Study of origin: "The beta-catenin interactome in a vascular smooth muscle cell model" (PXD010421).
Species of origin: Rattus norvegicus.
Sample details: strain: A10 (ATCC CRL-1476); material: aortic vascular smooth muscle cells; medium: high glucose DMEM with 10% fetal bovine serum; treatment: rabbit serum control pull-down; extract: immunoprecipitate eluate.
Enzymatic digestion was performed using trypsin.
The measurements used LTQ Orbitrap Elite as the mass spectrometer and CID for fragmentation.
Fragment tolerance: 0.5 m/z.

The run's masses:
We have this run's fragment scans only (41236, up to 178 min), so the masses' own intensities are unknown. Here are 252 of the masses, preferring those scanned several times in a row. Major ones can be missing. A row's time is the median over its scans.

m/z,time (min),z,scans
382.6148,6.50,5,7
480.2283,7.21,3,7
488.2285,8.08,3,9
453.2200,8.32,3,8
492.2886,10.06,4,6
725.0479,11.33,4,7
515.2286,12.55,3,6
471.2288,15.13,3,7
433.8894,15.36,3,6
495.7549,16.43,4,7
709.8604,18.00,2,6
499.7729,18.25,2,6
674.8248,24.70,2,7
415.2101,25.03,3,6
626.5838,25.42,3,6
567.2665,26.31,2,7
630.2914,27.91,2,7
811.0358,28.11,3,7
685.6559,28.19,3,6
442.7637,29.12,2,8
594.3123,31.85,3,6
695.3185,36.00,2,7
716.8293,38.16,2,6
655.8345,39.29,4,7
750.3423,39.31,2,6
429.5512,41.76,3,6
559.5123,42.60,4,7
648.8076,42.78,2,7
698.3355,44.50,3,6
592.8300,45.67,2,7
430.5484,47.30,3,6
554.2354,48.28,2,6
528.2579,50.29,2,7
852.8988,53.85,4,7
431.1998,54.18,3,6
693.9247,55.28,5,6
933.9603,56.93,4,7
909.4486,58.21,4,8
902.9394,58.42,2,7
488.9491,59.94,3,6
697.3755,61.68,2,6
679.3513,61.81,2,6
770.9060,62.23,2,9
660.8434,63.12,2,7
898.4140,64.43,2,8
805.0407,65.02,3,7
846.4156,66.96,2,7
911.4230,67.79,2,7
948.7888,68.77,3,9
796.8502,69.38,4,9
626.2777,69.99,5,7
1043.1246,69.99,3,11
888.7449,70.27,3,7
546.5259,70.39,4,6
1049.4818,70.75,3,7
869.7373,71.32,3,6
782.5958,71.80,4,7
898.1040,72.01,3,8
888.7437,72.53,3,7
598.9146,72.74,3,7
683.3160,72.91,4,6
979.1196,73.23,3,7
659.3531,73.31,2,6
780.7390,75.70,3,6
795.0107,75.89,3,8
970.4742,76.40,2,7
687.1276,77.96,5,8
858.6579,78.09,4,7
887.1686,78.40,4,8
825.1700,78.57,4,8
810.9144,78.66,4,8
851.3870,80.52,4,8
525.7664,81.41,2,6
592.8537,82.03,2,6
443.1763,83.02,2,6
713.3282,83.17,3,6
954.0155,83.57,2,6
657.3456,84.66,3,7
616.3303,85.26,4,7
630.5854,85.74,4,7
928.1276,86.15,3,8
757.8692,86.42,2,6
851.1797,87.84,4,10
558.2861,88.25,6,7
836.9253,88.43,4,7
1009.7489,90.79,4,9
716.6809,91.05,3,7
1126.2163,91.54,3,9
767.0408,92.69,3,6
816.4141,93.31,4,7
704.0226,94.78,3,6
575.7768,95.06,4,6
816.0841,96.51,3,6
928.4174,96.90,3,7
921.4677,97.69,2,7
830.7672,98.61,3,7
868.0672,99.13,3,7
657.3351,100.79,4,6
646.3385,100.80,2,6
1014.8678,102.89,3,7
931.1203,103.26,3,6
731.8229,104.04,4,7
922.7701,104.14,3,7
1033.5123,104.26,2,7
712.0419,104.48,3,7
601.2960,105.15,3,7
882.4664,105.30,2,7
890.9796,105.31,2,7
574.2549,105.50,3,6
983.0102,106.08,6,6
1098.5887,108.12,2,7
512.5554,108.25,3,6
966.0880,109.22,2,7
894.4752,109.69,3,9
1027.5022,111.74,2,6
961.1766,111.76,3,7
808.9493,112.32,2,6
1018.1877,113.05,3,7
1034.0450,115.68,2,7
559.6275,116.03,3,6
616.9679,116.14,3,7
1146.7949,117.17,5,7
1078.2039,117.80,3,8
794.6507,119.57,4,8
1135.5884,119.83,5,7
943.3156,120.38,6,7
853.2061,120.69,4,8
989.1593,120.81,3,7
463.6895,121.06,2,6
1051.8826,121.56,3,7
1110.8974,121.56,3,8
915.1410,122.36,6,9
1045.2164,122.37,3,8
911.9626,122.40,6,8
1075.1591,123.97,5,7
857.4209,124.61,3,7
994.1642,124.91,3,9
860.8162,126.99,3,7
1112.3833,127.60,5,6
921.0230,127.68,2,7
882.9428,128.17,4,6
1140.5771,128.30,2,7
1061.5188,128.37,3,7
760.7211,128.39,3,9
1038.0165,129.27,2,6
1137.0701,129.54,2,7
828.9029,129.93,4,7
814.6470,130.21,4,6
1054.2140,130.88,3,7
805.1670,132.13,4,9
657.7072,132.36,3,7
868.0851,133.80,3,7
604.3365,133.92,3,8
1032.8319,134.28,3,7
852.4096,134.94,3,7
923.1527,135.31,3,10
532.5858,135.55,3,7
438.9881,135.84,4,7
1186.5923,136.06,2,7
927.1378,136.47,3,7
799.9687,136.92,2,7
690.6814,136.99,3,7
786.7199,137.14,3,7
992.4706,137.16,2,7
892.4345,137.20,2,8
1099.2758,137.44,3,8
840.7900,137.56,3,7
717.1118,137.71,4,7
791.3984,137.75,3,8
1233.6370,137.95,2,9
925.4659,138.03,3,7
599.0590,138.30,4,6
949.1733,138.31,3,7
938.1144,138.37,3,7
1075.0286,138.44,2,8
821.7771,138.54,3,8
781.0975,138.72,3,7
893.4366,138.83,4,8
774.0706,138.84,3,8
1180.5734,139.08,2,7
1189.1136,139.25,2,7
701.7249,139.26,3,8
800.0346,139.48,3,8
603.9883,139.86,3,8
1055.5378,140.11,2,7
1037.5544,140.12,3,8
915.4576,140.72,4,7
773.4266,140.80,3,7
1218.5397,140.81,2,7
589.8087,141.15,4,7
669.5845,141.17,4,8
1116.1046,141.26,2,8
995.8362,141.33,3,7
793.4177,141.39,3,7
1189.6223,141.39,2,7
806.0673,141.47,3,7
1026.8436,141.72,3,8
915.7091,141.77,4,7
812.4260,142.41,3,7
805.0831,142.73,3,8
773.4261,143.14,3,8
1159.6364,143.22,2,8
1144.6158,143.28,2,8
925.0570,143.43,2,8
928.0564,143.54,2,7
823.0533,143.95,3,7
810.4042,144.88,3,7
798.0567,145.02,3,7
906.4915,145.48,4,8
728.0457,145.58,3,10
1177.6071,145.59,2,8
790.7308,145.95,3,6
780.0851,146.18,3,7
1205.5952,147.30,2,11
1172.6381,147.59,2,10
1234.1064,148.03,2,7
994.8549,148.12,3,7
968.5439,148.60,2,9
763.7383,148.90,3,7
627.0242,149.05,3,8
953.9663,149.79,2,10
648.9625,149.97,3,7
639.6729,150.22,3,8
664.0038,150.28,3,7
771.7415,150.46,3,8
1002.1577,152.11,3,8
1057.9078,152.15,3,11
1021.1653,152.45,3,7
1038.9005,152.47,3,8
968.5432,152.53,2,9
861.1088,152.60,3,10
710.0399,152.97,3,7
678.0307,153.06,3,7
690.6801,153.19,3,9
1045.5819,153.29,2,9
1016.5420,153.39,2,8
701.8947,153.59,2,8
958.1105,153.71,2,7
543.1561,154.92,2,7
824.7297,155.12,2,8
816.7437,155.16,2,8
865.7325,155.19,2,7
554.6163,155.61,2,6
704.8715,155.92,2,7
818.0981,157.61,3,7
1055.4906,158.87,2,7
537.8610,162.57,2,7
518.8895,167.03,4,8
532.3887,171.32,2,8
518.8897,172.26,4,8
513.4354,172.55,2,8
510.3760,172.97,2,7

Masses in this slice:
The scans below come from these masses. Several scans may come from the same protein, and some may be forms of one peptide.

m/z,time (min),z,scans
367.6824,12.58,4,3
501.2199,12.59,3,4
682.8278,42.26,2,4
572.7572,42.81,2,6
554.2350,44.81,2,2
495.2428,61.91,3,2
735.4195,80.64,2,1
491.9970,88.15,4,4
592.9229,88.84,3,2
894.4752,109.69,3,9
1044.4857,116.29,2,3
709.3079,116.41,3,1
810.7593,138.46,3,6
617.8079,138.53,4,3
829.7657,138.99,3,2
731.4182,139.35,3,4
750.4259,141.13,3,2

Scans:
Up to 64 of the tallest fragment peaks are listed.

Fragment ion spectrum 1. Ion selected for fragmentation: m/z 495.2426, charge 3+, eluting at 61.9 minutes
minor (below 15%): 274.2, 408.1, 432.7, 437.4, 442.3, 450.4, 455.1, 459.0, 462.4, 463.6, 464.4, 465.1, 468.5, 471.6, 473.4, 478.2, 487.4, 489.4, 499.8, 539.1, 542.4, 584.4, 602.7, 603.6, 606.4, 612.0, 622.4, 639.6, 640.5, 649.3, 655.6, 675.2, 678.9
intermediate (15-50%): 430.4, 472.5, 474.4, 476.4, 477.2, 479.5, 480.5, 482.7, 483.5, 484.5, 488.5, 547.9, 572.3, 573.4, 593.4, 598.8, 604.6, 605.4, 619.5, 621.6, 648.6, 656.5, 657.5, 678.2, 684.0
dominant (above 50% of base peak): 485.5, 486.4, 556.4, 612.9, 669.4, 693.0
Plausible peptides: {"VAQSLC(cam)GEDLIIK plus a calcium ion in place of two protons (+37.947 Da), site not determined": "40%"}
Source protein: TAR DNA-binding protein 43 (Tardbp, A0A8I6GLU8), if the peptide is right
Matched peaks:
442.3  b8++
499.8  b9++
556.4  b10++
593.4  y10++
612.9  b11++
657.5  y11++
669.4  b12++
693.0  y12++

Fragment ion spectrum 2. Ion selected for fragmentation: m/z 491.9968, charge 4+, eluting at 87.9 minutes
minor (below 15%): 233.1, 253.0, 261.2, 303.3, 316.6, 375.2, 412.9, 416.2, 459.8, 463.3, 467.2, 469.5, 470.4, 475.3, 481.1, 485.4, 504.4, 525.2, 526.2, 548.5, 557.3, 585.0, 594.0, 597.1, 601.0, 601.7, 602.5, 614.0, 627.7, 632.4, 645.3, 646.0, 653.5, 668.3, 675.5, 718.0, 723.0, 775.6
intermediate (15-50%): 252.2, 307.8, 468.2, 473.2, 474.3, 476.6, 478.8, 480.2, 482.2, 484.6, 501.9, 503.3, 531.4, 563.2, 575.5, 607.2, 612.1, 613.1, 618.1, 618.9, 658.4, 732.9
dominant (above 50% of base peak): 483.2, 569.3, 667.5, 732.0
Plausible peptides: {"KLFIGGLSFETTEESLR + a calcium ion in place of two protons (+37.947 Da) (site open)": "90%"}
Source protein: Heterogeneous nuclear ribonucleoproteins A2/B1 (Hnrnpa2b1, A7VJC2)
Matched peaks:
375.2  y3
482.2  b9++
501.9  y8++
575.5  y9++
675.5  y11++

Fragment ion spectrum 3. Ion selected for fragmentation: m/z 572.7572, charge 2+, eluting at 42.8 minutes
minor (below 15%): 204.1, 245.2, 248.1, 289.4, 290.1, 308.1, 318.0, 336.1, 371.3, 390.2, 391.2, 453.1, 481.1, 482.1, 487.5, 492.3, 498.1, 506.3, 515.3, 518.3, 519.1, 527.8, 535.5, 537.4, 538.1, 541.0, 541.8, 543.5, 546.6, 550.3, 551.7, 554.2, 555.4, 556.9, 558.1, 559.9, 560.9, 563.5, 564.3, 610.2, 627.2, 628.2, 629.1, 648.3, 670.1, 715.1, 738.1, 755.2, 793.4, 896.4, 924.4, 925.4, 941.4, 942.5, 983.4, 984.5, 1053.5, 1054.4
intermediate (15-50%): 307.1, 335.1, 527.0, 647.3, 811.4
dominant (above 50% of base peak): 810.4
Plausible peptides: {"(cam)-NYYEQWGK": "50%"}
Source protein: Heterogeneous nuclear ribonucleoproteins A2/B1 (Hnrnpa2b1, A7VJC2), if the peptide is right
Matched peaks:
204.1  y2
307.1  a2
318.0  b2-NH3
335.1  b2
390.2  y3
391.2  y3 M+1
481.1  b3-NH3
482.1  b3-NH3 M+1
498.1  b3
518.3  y4
519.1  y4 M+1
563.5  precursor-H2O++
610.2  b4-NH3
627.2  b4
647.3  y5
648.3  y5 M+1
755.2  b5
793.4  y6-NH3
810.4  y6
811.4  y6 M+1
924.4  b6-NH3
925.4  b6-NH3 M+1

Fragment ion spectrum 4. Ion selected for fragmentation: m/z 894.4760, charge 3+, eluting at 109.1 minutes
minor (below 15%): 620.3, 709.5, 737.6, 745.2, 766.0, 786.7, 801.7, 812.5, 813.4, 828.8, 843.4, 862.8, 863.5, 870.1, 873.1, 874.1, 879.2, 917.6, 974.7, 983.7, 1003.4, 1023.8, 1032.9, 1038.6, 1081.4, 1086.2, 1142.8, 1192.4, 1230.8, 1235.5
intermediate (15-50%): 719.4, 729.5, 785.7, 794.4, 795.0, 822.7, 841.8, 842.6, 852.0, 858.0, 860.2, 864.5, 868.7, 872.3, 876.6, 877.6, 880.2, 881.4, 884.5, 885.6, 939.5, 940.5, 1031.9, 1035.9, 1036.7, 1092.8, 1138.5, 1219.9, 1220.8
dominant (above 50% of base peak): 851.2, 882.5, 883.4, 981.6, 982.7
Plausible peptides: {"(cam)-LVEGILHAPDAGWGNLVYVVNYPK": "50%", "LVEGILH(cam)APDAGWGNLVYVVNYPK": "15%", "LVEGILHAPD(cam)AGWGNLVYVVNYPK": "5%"}
Positional isomers that this scan does not fully resolve.
Source protein: TAR DNA-binding protein 43 (Tardbp, A0A8I6GLU8), if the peptide is right
Matched peaks under the best match:
620.3  y5
719.4  y6
737.6  b14++
794.4  b15++
851.2  b16++
882.5  y7
981.6  y8
1219.9  b22++

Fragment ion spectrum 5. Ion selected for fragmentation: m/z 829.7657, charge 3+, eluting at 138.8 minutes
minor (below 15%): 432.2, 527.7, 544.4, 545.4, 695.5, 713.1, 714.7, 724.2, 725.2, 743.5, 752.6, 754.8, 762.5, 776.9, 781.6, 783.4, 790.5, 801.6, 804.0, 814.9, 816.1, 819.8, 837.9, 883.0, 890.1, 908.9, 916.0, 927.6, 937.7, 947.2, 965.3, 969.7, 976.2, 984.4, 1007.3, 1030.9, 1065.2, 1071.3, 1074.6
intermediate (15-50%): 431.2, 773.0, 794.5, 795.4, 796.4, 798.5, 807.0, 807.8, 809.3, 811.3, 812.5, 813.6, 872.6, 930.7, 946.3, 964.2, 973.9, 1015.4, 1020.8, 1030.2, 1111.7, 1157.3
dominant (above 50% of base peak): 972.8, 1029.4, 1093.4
Plausible peptides: {"(cam)-KAEALAQISAAFEDLEQALQQR": "25%", "KAEALAQISAAFED(cam)LEQALQQR": "5%"}
Positional isomers that this scan does not fully resolve.
Source protein: Tripartite motif-containing protein 3 (Trim3, O70277), if the peptide is right
Matched peaks under the best match:
431.2  y3
432.2  y3 M+1
544.4  y4
743.5  y6
872.6  y7
972.8  b18++
1029.4  b19++
1093.4  b20++
1111.7  b11
1157.3  b21++

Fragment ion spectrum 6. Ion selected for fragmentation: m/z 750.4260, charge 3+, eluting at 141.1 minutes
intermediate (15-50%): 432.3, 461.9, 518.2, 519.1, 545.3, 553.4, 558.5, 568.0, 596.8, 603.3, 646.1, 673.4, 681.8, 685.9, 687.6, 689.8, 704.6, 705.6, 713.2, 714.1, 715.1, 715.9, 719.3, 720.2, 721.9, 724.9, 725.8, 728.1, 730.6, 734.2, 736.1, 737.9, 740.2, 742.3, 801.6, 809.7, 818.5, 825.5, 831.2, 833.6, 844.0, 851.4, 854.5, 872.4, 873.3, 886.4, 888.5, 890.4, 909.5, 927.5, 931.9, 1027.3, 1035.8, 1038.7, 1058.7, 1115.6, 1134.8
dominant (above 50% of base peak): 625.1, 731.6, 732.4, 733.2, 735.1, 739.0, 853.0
Plausible peptides: no peptide assigned

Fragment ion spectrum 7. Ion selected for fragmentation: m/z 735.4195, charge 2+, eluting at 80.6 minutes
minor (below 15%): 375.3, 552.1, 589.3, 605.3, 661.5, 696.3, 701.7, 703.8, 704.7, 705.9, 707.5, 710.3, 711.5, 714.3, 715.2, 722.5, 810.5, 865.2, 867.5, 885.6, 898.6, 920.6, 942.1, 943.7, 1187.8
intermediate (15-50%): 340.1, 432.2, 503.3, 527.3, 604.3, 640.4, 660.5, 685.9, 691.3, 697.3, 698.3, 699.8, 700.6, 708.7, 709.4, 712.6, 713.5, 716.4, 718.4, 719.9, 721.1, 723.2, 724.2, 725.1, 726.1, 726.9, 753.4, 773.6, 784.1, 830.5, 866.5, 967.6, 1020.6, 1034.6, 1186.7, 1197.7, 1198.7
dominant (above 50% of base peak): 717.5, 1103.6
Plausible peptides: {"(cam)-IINELILTAQER": "75%"}
Source protein: Far upstream element binding protein 3 (Fubp3, G3V829), if the peptide is right
Matched peaks:
432.2  y3
503.3  y4
527.3  b4
604.3  y5
605.3  y5 M+1
640.4  b5
717.5  y6
718.4  y6 M+1
726.1  precursor-H2O++
753.4  b6
830.5  y7
866.5  b7
867.5  b7 M+1
943.7  y8
967.6  b8
1020.6  b9-H2O
1186.7  y10
1187.8  y10 M+1

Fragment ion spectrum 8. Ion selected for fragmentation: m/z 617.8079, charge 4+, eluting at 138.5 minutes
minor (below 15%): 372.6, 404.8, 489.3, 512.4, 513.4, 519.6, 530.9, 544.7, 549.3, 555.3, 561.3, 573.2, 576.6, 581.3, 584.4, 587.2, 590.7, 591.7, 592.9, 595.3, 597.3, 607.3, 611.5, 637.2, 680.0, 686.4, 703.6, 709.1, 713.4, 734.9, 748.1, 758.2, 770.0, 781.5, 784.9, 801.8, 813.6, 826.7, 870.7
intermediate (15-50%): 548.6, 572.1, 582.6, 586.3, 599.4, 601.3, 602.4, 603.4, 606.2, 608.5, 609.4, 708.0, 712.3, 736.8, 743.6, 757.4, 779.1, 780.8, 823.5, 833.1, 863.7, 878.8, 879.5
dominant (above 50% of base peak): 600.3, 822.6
Plausible peptides: {"KAEALAQISAAFEDLEQALQQR, carrying a calcium ion in place of two protons (+37.947 Da) at an undetermined site": "40%"}
Source protein: Tripartite motif-containing protein 3 (Trim3, O70277), if the peptide is right
Matched peaks:
584.4  b6
597.3  y5-H2O
708.0  y11++
712.3  b7
713.4  b7 M+1
743.6  y12++ or y6
779.1  y13++
822.6  y14++
863.7  b16++
878.8  y15++

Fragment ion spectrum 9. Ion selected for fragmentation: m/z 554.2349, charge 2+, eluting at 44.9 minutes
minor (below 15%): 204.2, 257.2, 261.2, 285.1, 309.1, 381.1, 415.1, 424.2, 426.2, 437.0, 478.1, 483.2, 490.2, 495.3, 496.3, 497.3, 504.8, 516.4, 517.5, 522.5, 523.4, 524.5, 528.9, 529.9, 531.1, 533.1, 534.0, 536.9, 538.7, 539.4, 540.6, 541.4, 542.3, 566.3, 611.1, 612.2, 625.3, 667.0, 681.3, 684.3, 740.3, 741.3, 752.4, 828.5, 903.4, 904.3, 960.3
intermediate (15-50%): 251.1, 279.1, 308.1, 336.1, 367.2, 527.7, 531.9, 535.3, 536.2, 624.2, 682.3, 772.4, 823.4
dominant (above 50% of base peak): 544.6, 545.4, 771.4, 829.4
Plausible peptides: {"DYFE(cam)EYGK": "65%", "DYFEE(cam)YGK": "5%"}
Positional isomers that this scan does not fully resolve.
Source protein: Heterogeneous nuclear ribonucleoproteins A2/B1 (Hnrnpa2b1, A7VJC2), if the peptide is right
Matched peaks under the best match:
204.2  y2
251.1  a2
261.2  b2-H2O
279.1  b2
367.2  y3
426.2  b3
478.1  y4-H2O
496.3  y4
612.2  b4
682.3  y5
741.3  b5
829.4  y6
904.3  b6

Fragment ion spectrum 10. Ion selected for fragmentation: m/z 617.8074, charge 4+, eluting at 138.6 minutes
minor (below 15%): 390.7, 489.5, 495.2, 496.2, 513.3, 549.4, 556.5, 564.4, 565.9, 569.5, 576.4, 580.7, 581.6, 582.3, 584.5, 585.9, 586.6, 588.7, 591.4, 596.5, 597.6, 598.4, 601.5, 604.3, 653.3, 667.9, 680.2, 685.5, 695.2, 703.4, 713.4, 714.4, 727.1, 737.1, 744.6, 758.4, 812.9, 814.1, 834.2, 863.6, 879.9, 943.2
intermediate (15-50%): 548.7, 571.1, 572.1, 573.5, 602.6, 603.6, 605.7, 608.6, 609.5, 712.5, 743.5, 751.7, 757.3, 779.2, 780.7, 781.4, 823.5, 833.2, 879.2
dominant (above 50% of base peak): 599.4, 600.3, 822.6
Plausible peptides: unassigned

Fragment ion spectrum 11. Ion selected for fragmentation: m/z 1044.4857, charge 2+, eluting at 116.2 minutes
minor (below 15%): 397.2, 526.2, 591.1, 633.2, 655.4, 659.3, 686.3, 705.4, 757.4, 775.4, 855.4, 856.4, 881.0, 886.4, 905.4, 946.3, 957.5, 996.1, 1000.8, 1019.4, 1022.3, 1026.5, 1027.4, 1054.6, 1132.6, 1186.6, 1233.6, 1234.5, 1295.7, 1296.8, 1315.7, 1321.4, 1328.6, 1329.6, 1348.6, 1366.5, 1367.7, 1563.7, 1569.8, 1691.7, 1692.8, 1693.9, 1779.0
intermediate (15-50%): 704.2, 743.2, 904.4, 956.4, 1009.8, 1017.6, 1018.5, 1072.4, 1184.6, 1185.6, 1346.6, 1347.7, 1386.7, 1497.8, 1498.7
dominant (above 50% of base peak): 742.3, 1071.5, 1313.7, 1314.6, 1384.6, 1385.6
Plausible peptides: {"AAFDDAIAELDTLSEESYK": "99%"}
Source protein: 14-3-3 protein epsilon (Ywhae, P62260)
Matched peaks:
397.2  y3
526.2  y4
655.4  y5
686.3  b7-H2O
704.2  b7
705.4  b7 M+1
742.3  y6
743.2  y6 M+1
757.4  b8-H2O
775.4  b8
855.4  y7
856.4  y7 M+1
886.4  b9-H2O
904.4  b9
905.4  b9 M+1
956.4  y8
957.5  y8 M+1
1017.6  b10
1018.5  b10 M+1
1054.6  y9-NH3
1071.5  y9
1072.4  y9 M+1
1132.6  b11
1184.6  y10
1185.6  y10 M+1
1233.6  b12
1234.5  b12 M+1
1295.7  y11-H2O
1296.8  y11-H2O M+1
1313.7  y11
1314.6  y11 M+1
1328.6  b13-H2O
1329.6  b13-H2O M+1
1346.6  b13
1367.7  y12-NH3
1384.6  y12
1385.6  y12 M+1
1497.8  y13
1498.7  y13 M+1
1691.7  b16
1692.8  b16 M+1

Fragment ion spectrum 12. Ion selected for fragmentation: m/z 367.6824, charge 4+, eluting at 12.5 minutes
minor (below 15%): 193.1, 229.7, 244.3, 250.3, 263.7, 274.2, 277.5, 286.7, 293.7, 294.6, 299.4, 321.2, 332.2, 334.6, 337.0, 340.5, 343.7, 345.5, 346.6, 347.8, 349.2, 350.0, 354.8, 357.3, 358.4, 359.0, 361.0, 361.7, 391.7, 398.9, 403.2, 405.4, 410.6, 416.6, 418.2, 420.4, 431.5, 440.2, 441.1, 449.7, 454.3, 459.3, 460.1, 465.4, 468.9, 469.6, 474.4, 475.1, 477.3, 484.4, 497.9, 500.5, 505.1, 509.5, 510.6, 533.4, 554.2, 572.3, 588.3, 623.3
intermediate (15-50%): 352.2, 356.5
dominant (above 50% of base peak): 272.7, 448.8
Plausible peptides: {"(cam)-YHTINGHNAEVR": "65%", "YH(cam)TINGHNAEVR": "20%"}
Positional isomers that this scan does not fully resolve.
Source protein: Heterogeneous nuclear ribonucleoproteins A2/B1 (Hnrnpa2b1, A7VJC2)
Matched peaks under the best match:
274.2  y2
391.7  y7++
403.2  y3
448.8  y8++
459.3  b3
460.1  b3 M+1
474.4  y4
497.9  b8++

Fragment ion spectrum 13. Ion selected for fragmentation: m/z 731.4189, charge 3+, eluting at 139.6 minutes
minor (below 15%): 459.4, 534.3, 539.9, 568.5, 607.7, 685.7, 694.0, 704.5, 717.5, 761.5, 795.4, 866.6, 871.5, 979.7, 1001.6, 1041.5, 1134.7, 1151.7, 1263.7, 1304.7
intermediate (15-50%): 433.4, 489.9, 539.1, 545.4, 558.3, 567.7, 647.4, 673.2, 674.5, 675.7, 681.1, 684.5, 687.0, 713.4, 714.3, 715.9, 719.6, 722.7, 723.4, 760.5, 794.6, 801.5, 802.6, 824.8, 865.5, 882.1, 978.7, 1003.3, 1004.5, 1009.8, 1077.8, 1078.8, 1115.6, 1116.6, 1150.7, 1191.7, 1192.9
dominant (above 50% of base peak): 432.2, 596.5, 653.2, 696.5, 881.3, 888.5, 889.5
Plausible peptides: {"LPQLSAAIALVGGISQQLQER": "99%"}
Source protein: Tripartite motif-containing protein 3 (Trim3, O70277)
Matched peaks:
432.2  y3
489.9  b10++
545.4  y4
558.3  y10++
596.5  b13++
653.2  b14++
696.5  b15++
760.5  b16++
794.6  b8
795.4  b8 M+1
801.5  y6
802.6  y6 M+1
824.8  b17++
865.5  b9
866.6  b9 M+1
871.5  y7-NH3 or y17++
881.3  b18++
888.5  y7
889.5  y7 M+1
978.7  b10
979.7  b10 M+1
1001.6  y8
1009.8  b20++
1077.8  b11
1078.8  b11 M+1
1115.6  y10
1116.6  y10 M+1
1134.7  b12
1191.7  b13
1192.9  b13 M+1

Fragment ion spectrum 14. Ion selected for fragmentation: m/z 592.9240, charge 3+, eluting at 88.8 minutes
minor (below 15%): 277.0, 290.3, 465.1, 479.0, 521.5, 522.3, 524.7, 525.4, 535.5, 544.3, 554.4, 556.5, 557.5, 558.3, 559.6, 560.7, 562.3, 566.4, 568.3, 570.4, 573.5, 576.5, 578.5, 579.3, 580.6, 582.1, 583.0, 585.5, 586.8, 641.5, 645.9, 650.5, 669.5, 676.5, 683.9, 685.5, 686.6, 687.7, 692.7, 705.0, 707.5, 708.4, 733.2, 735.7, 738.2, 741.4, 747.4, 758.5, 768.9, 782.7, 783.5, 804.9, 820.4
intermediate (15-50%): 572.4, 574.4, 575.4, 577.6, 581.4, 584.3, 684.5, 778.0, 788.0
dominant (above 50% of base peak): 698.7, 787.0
Plausible peptides: no confident match

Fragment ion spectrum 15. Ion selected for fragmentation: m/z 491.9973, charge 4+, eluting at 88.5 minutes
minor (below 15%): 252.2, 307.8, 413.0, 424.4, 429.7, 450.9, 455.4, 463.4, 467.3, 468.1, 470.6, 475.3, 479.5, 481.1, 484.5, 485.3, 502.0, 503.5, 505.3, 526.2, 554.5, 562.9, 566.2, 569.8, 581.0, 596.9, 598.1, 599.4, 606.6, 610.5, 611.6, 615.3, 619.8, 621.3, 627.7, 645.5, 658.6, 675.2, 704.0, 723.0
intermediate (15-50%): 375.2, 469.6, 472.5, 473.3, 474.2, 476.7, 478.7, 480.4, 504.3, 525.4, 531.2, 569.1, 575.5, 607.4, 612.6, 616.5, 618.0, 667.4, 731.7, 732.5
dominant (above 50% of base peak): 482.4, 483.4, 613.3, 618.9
Same precursor as scan 2. A modification may sit on another residue here, which would move the fragments between the two sites. The peaks in common include scan 2's b9++, y3, y8++ and y9++.
Plausible peptides: {"KLFIGGLSFETTEESLR plus a calcium ion in place of two protons (+37.947 Da), site not determined": "90%"}
Source protein: Heterogeneous nuclear ribonucleoproteins A2/B1 (Hnrnpa2b1, A7VJC2)
Matched peaks:
375.2  y3
482.4  b9++
502.0  y8++
504.3  y4
505.3  y4 M+1
575.5  y9++
615.3  y5-H2O
616.5  b6 or b11++
618.9  y10++
704.0  y12++
731.7  b13++
732.5  y13++

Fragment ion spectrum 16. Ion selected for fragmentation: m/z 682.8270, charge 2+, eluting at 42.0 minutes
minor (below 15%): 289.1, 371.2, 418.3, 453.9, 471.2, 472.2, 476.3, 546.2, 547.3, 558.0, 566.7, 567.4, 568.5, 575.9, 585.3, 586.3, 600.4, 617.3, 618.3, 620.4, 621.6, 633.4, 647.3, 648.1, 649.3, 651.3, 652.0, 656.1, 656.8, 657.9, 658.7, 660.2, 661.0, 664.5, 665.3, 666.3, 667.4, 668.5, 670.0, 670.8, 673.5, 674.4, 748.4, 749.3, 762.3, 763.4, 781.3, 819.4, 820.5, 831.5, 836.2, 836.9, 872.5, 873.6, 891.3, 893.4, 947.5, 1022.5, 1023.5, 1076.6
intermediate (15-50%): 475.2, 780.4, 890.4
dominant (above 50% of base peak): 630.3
Plausible peptides: {"DVQELYAAGENR": "99%"}
Source protein: Annexin (Anxa11, F7FLB7)
Matched peaks:
289.1  y2
418.3  y3
472.2  b4
475.2  y4
476.3  y4 M+1
546.2  y5
547.3  y5 M+1
575.9  y10++
585.3  b5
586.3  b5 M+1
617.3  y6
618.3  y6 M+1
748.4  b6
749.3  b6 M+1
780.4  y7
781.3  y7 M+1
819.4  b7
820.5  b7 M+1
890.4  b8
891.3  b8 M+1
893.4  y8
947.5  b9
1022.5  y9
1023.5  y9 M+1
1076.6  b10

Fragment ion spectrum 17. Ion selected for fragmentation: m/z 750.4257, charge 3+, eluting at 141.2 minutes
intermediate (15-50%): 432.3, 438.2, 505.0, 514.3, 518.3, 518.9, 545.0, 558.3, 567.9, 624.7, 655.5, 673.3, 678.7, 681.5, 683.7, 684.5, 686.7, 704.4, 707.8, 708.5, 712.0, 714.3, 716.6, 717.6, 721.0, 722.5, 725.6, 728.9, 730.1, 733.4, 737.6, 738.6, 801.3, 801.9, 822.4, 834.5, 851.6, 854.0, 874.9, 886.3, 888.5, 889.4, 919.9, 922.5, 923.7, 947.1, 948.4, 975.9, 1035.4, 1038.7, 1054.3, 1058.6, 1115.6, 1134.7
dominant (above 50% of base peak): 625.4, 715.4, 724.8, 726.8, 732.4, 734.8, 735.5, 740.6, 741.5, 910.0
Compared with scan 13, this peptide measures about 57.02 Da heavier. The peaks in common include scan 13's y3, y6, y7, y10 and y10++. Moved by the same mass, divided by the ion's charge: that scan's b8 to 851.6, b9 to 922.5, b10++ to 518.3, b11 to 1134.7, b14++ to 681.5.
Plausible peptides: {"(cam)-LPQLSAAIALVGGISQQLQER": "50%"}
Source protein: Tripartite motif-containing protein 3 (Trim3, O70277), if the peptide is right
Matched peaks:
432.3  y3
518.3  b10++
558.3  y10++
567.9  b11++
655.5  y12-H2O++ or y5-H2O
673.3  y5
681.5  b14++
738.6  b7
801.3  y6
834.5  b8-NH3
851.6  b8
888.5  y7
910.0  b18++
922.5  b9
1058.6  y9
1115.6  y10
1134.7  b11

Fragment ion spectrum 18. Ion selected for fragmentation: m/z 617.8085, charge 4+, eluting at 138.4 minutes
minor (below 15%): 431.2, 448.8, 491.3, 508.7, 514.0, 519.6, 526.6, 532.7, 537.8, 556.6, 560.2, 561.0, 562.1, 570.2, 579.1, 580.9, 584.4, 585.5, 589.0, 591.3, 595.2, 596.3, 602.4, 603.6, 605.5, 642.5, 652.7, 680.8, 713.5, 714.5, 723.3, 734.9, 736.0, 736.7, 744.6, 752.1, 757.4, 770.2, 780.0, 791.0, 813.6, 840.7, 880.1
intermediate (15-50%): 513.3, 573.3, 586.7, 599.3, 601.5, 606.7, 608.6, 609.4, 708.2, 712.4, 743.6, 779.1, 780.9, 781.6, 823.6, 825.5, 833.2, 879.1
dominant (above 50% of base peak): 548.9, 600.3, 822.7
Plausible peptides: no reliable match

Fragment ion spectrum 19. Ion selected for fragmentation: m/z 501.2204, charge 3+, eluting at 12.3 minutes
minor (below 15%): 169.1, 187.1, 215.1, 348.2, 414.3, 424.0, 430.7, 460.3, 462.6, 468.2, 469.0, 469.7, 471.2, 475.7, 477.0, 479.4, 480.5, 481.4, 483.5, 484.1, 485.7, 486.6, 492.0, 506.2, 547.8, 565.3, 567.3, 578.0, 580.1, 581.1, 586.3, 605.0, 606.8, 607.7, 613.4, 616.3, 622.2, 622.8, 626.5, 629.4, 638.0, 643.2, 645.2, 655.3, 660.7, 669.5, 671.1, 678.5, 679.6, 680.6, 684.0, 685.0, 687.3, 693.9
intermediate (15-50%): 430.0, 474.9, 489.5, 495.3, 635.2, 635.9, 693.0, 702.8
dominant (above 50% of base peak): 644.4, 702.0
Plausible peptides: unknown

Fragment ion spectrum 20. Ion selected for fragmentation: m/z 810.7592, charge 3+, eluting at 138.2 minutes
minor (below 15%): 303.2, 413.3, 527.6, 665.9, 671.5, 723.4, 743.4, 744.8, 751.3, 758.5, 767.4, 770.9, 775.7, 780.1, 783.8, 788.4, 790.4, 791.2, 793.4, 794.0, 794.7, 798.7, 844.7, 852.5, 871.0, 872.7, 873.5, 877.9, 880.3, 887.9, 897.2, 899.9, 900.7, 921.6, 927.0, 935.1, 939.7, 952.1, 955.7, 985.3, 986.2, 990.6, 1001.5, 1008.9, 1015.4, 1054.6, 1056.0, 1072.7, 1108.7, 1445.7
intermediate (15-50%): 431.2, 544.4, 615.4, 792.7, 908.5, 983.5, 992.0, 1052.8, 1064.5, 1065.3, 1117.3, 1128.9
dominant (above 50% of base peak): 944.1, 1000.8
Plausible peptides: {"KAEALAQISAAFEDLEQALQQR": "99%"}
Source protein: Tripartite motif-containing protein 3 (Trim3, O70277)
Matched peaks:
303.2  y2
413.3  b8++ or y3-H2O
431.2  y3
544.4  y4
615.4  y5
665.9  b13++
723.4  b14++
743.4  y6
770.9  b15-H2O++
780.1  b15++
844.7  b16++
872.7  y7
908.5  b17++
935.1  b18-H2O++
944.1  b18++
983.5  b10
992.0  b19-NH3++ or b19-H2O++
1000.8  b19++
1054.6  b11
1064.5  b20++
1128.9  b21++
1445.7  b14

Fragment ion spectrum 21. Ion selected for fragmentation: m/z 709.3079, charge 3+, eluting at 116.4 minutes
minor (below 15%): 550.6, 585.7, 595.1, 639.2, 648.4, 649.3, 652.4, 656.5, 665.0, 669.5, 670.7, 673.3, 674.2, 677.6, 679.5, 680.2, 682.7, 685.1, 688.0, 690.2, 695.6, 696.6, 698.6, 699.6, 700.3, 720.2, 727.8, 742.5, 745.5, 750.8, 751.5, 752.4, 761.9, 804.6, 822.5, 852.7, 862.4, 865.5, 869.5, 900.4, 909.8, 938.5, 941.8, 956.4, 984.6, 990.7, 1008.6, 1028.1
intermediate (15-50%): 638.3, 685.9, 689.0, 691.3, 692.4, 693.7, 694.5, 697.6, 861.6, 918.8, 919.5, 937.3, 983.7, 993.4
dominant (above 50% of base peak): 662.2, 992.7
Plausible peptides: unidentified

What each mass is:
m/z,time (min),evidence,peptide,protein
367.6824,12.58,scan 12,(cam)-YHTINGHNAEVR (site uncertain),Hnrnpa2b1
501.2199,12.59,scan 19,unassigned,-
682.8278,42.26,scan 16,DVQELYAAGENR,Anxa11
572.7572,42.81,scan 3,(cam)-NYYEQWGK (uncertain),"Hnrnpa2b1, if the peptide is right"
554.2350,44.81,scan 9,DYFE(cam)EYGK (uncertain),"Hnrnpa2b1, if the peptide is right"
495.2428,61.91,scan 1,"VAQSLC(cam)GEDLIIK plus a calcium ion in place of two protons (+37.947 Da), site not determined (only a guess)","Tardbp, if the peptide is right"
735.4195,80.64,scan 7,(cam)-IINELILTAQER (uncertain),"Fubp3, if the peptide is right"
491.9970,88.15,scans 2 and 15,KLFIGGLSFETTEESLR with a calcium ion in place of two protons (+37.947 Da) (unlocalised),Hnrnpa2b1
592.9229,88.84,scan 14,unassigned,-
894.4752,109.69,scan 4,(cam)-LVEGILHAPDAGWGNLVYVVNYPK (only a guess),"Tardbp, if the peptide is right"
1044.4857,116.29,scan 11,AAFDDAIAELDTLSEESYK,Ywhae
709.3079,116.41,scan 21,unassigned,-
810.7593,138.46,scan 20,KAEALAQISAAFEDLEQALQQR,Trim3
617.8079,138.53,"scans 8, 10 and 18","KAEALAQISAAFEDLEQALQQR, carrying a calcium ion in place of two protons (+37.947 Da) at an undetermined site (only a guess)","Trim3, if the peptide is right"
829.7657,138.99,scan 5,(cam)-KAEALAQISAAFEDLEQALQQR (only a guess),"Trim3, if the peptide is right"
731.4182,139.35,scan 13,LPQLSAAIALVGGISQQLQER,Trim3
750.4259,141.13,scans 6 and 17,(cam)-LPQLSAAIALVGGISQQLQER (uncertain),"Trim3, if the peptide is right"

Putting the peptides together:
- Scans 2, 12 and 15: 2 peptides of Heterogeneous nuclear ribonucleoproteins A2/B1 (Hnrnpa2b1, A7VJC2). These scans cover residues 22-38 and 174-185 of its 353 residues. Scans 3 and 9 may belong here too.
- Scans 13 and 20: 2 peptides of Tripartite motif-containing protein 3 (Trim3, O70277). These scans cover residues 173-215 of its 744 residues. Scans 5, 8 and 17 may belong here too.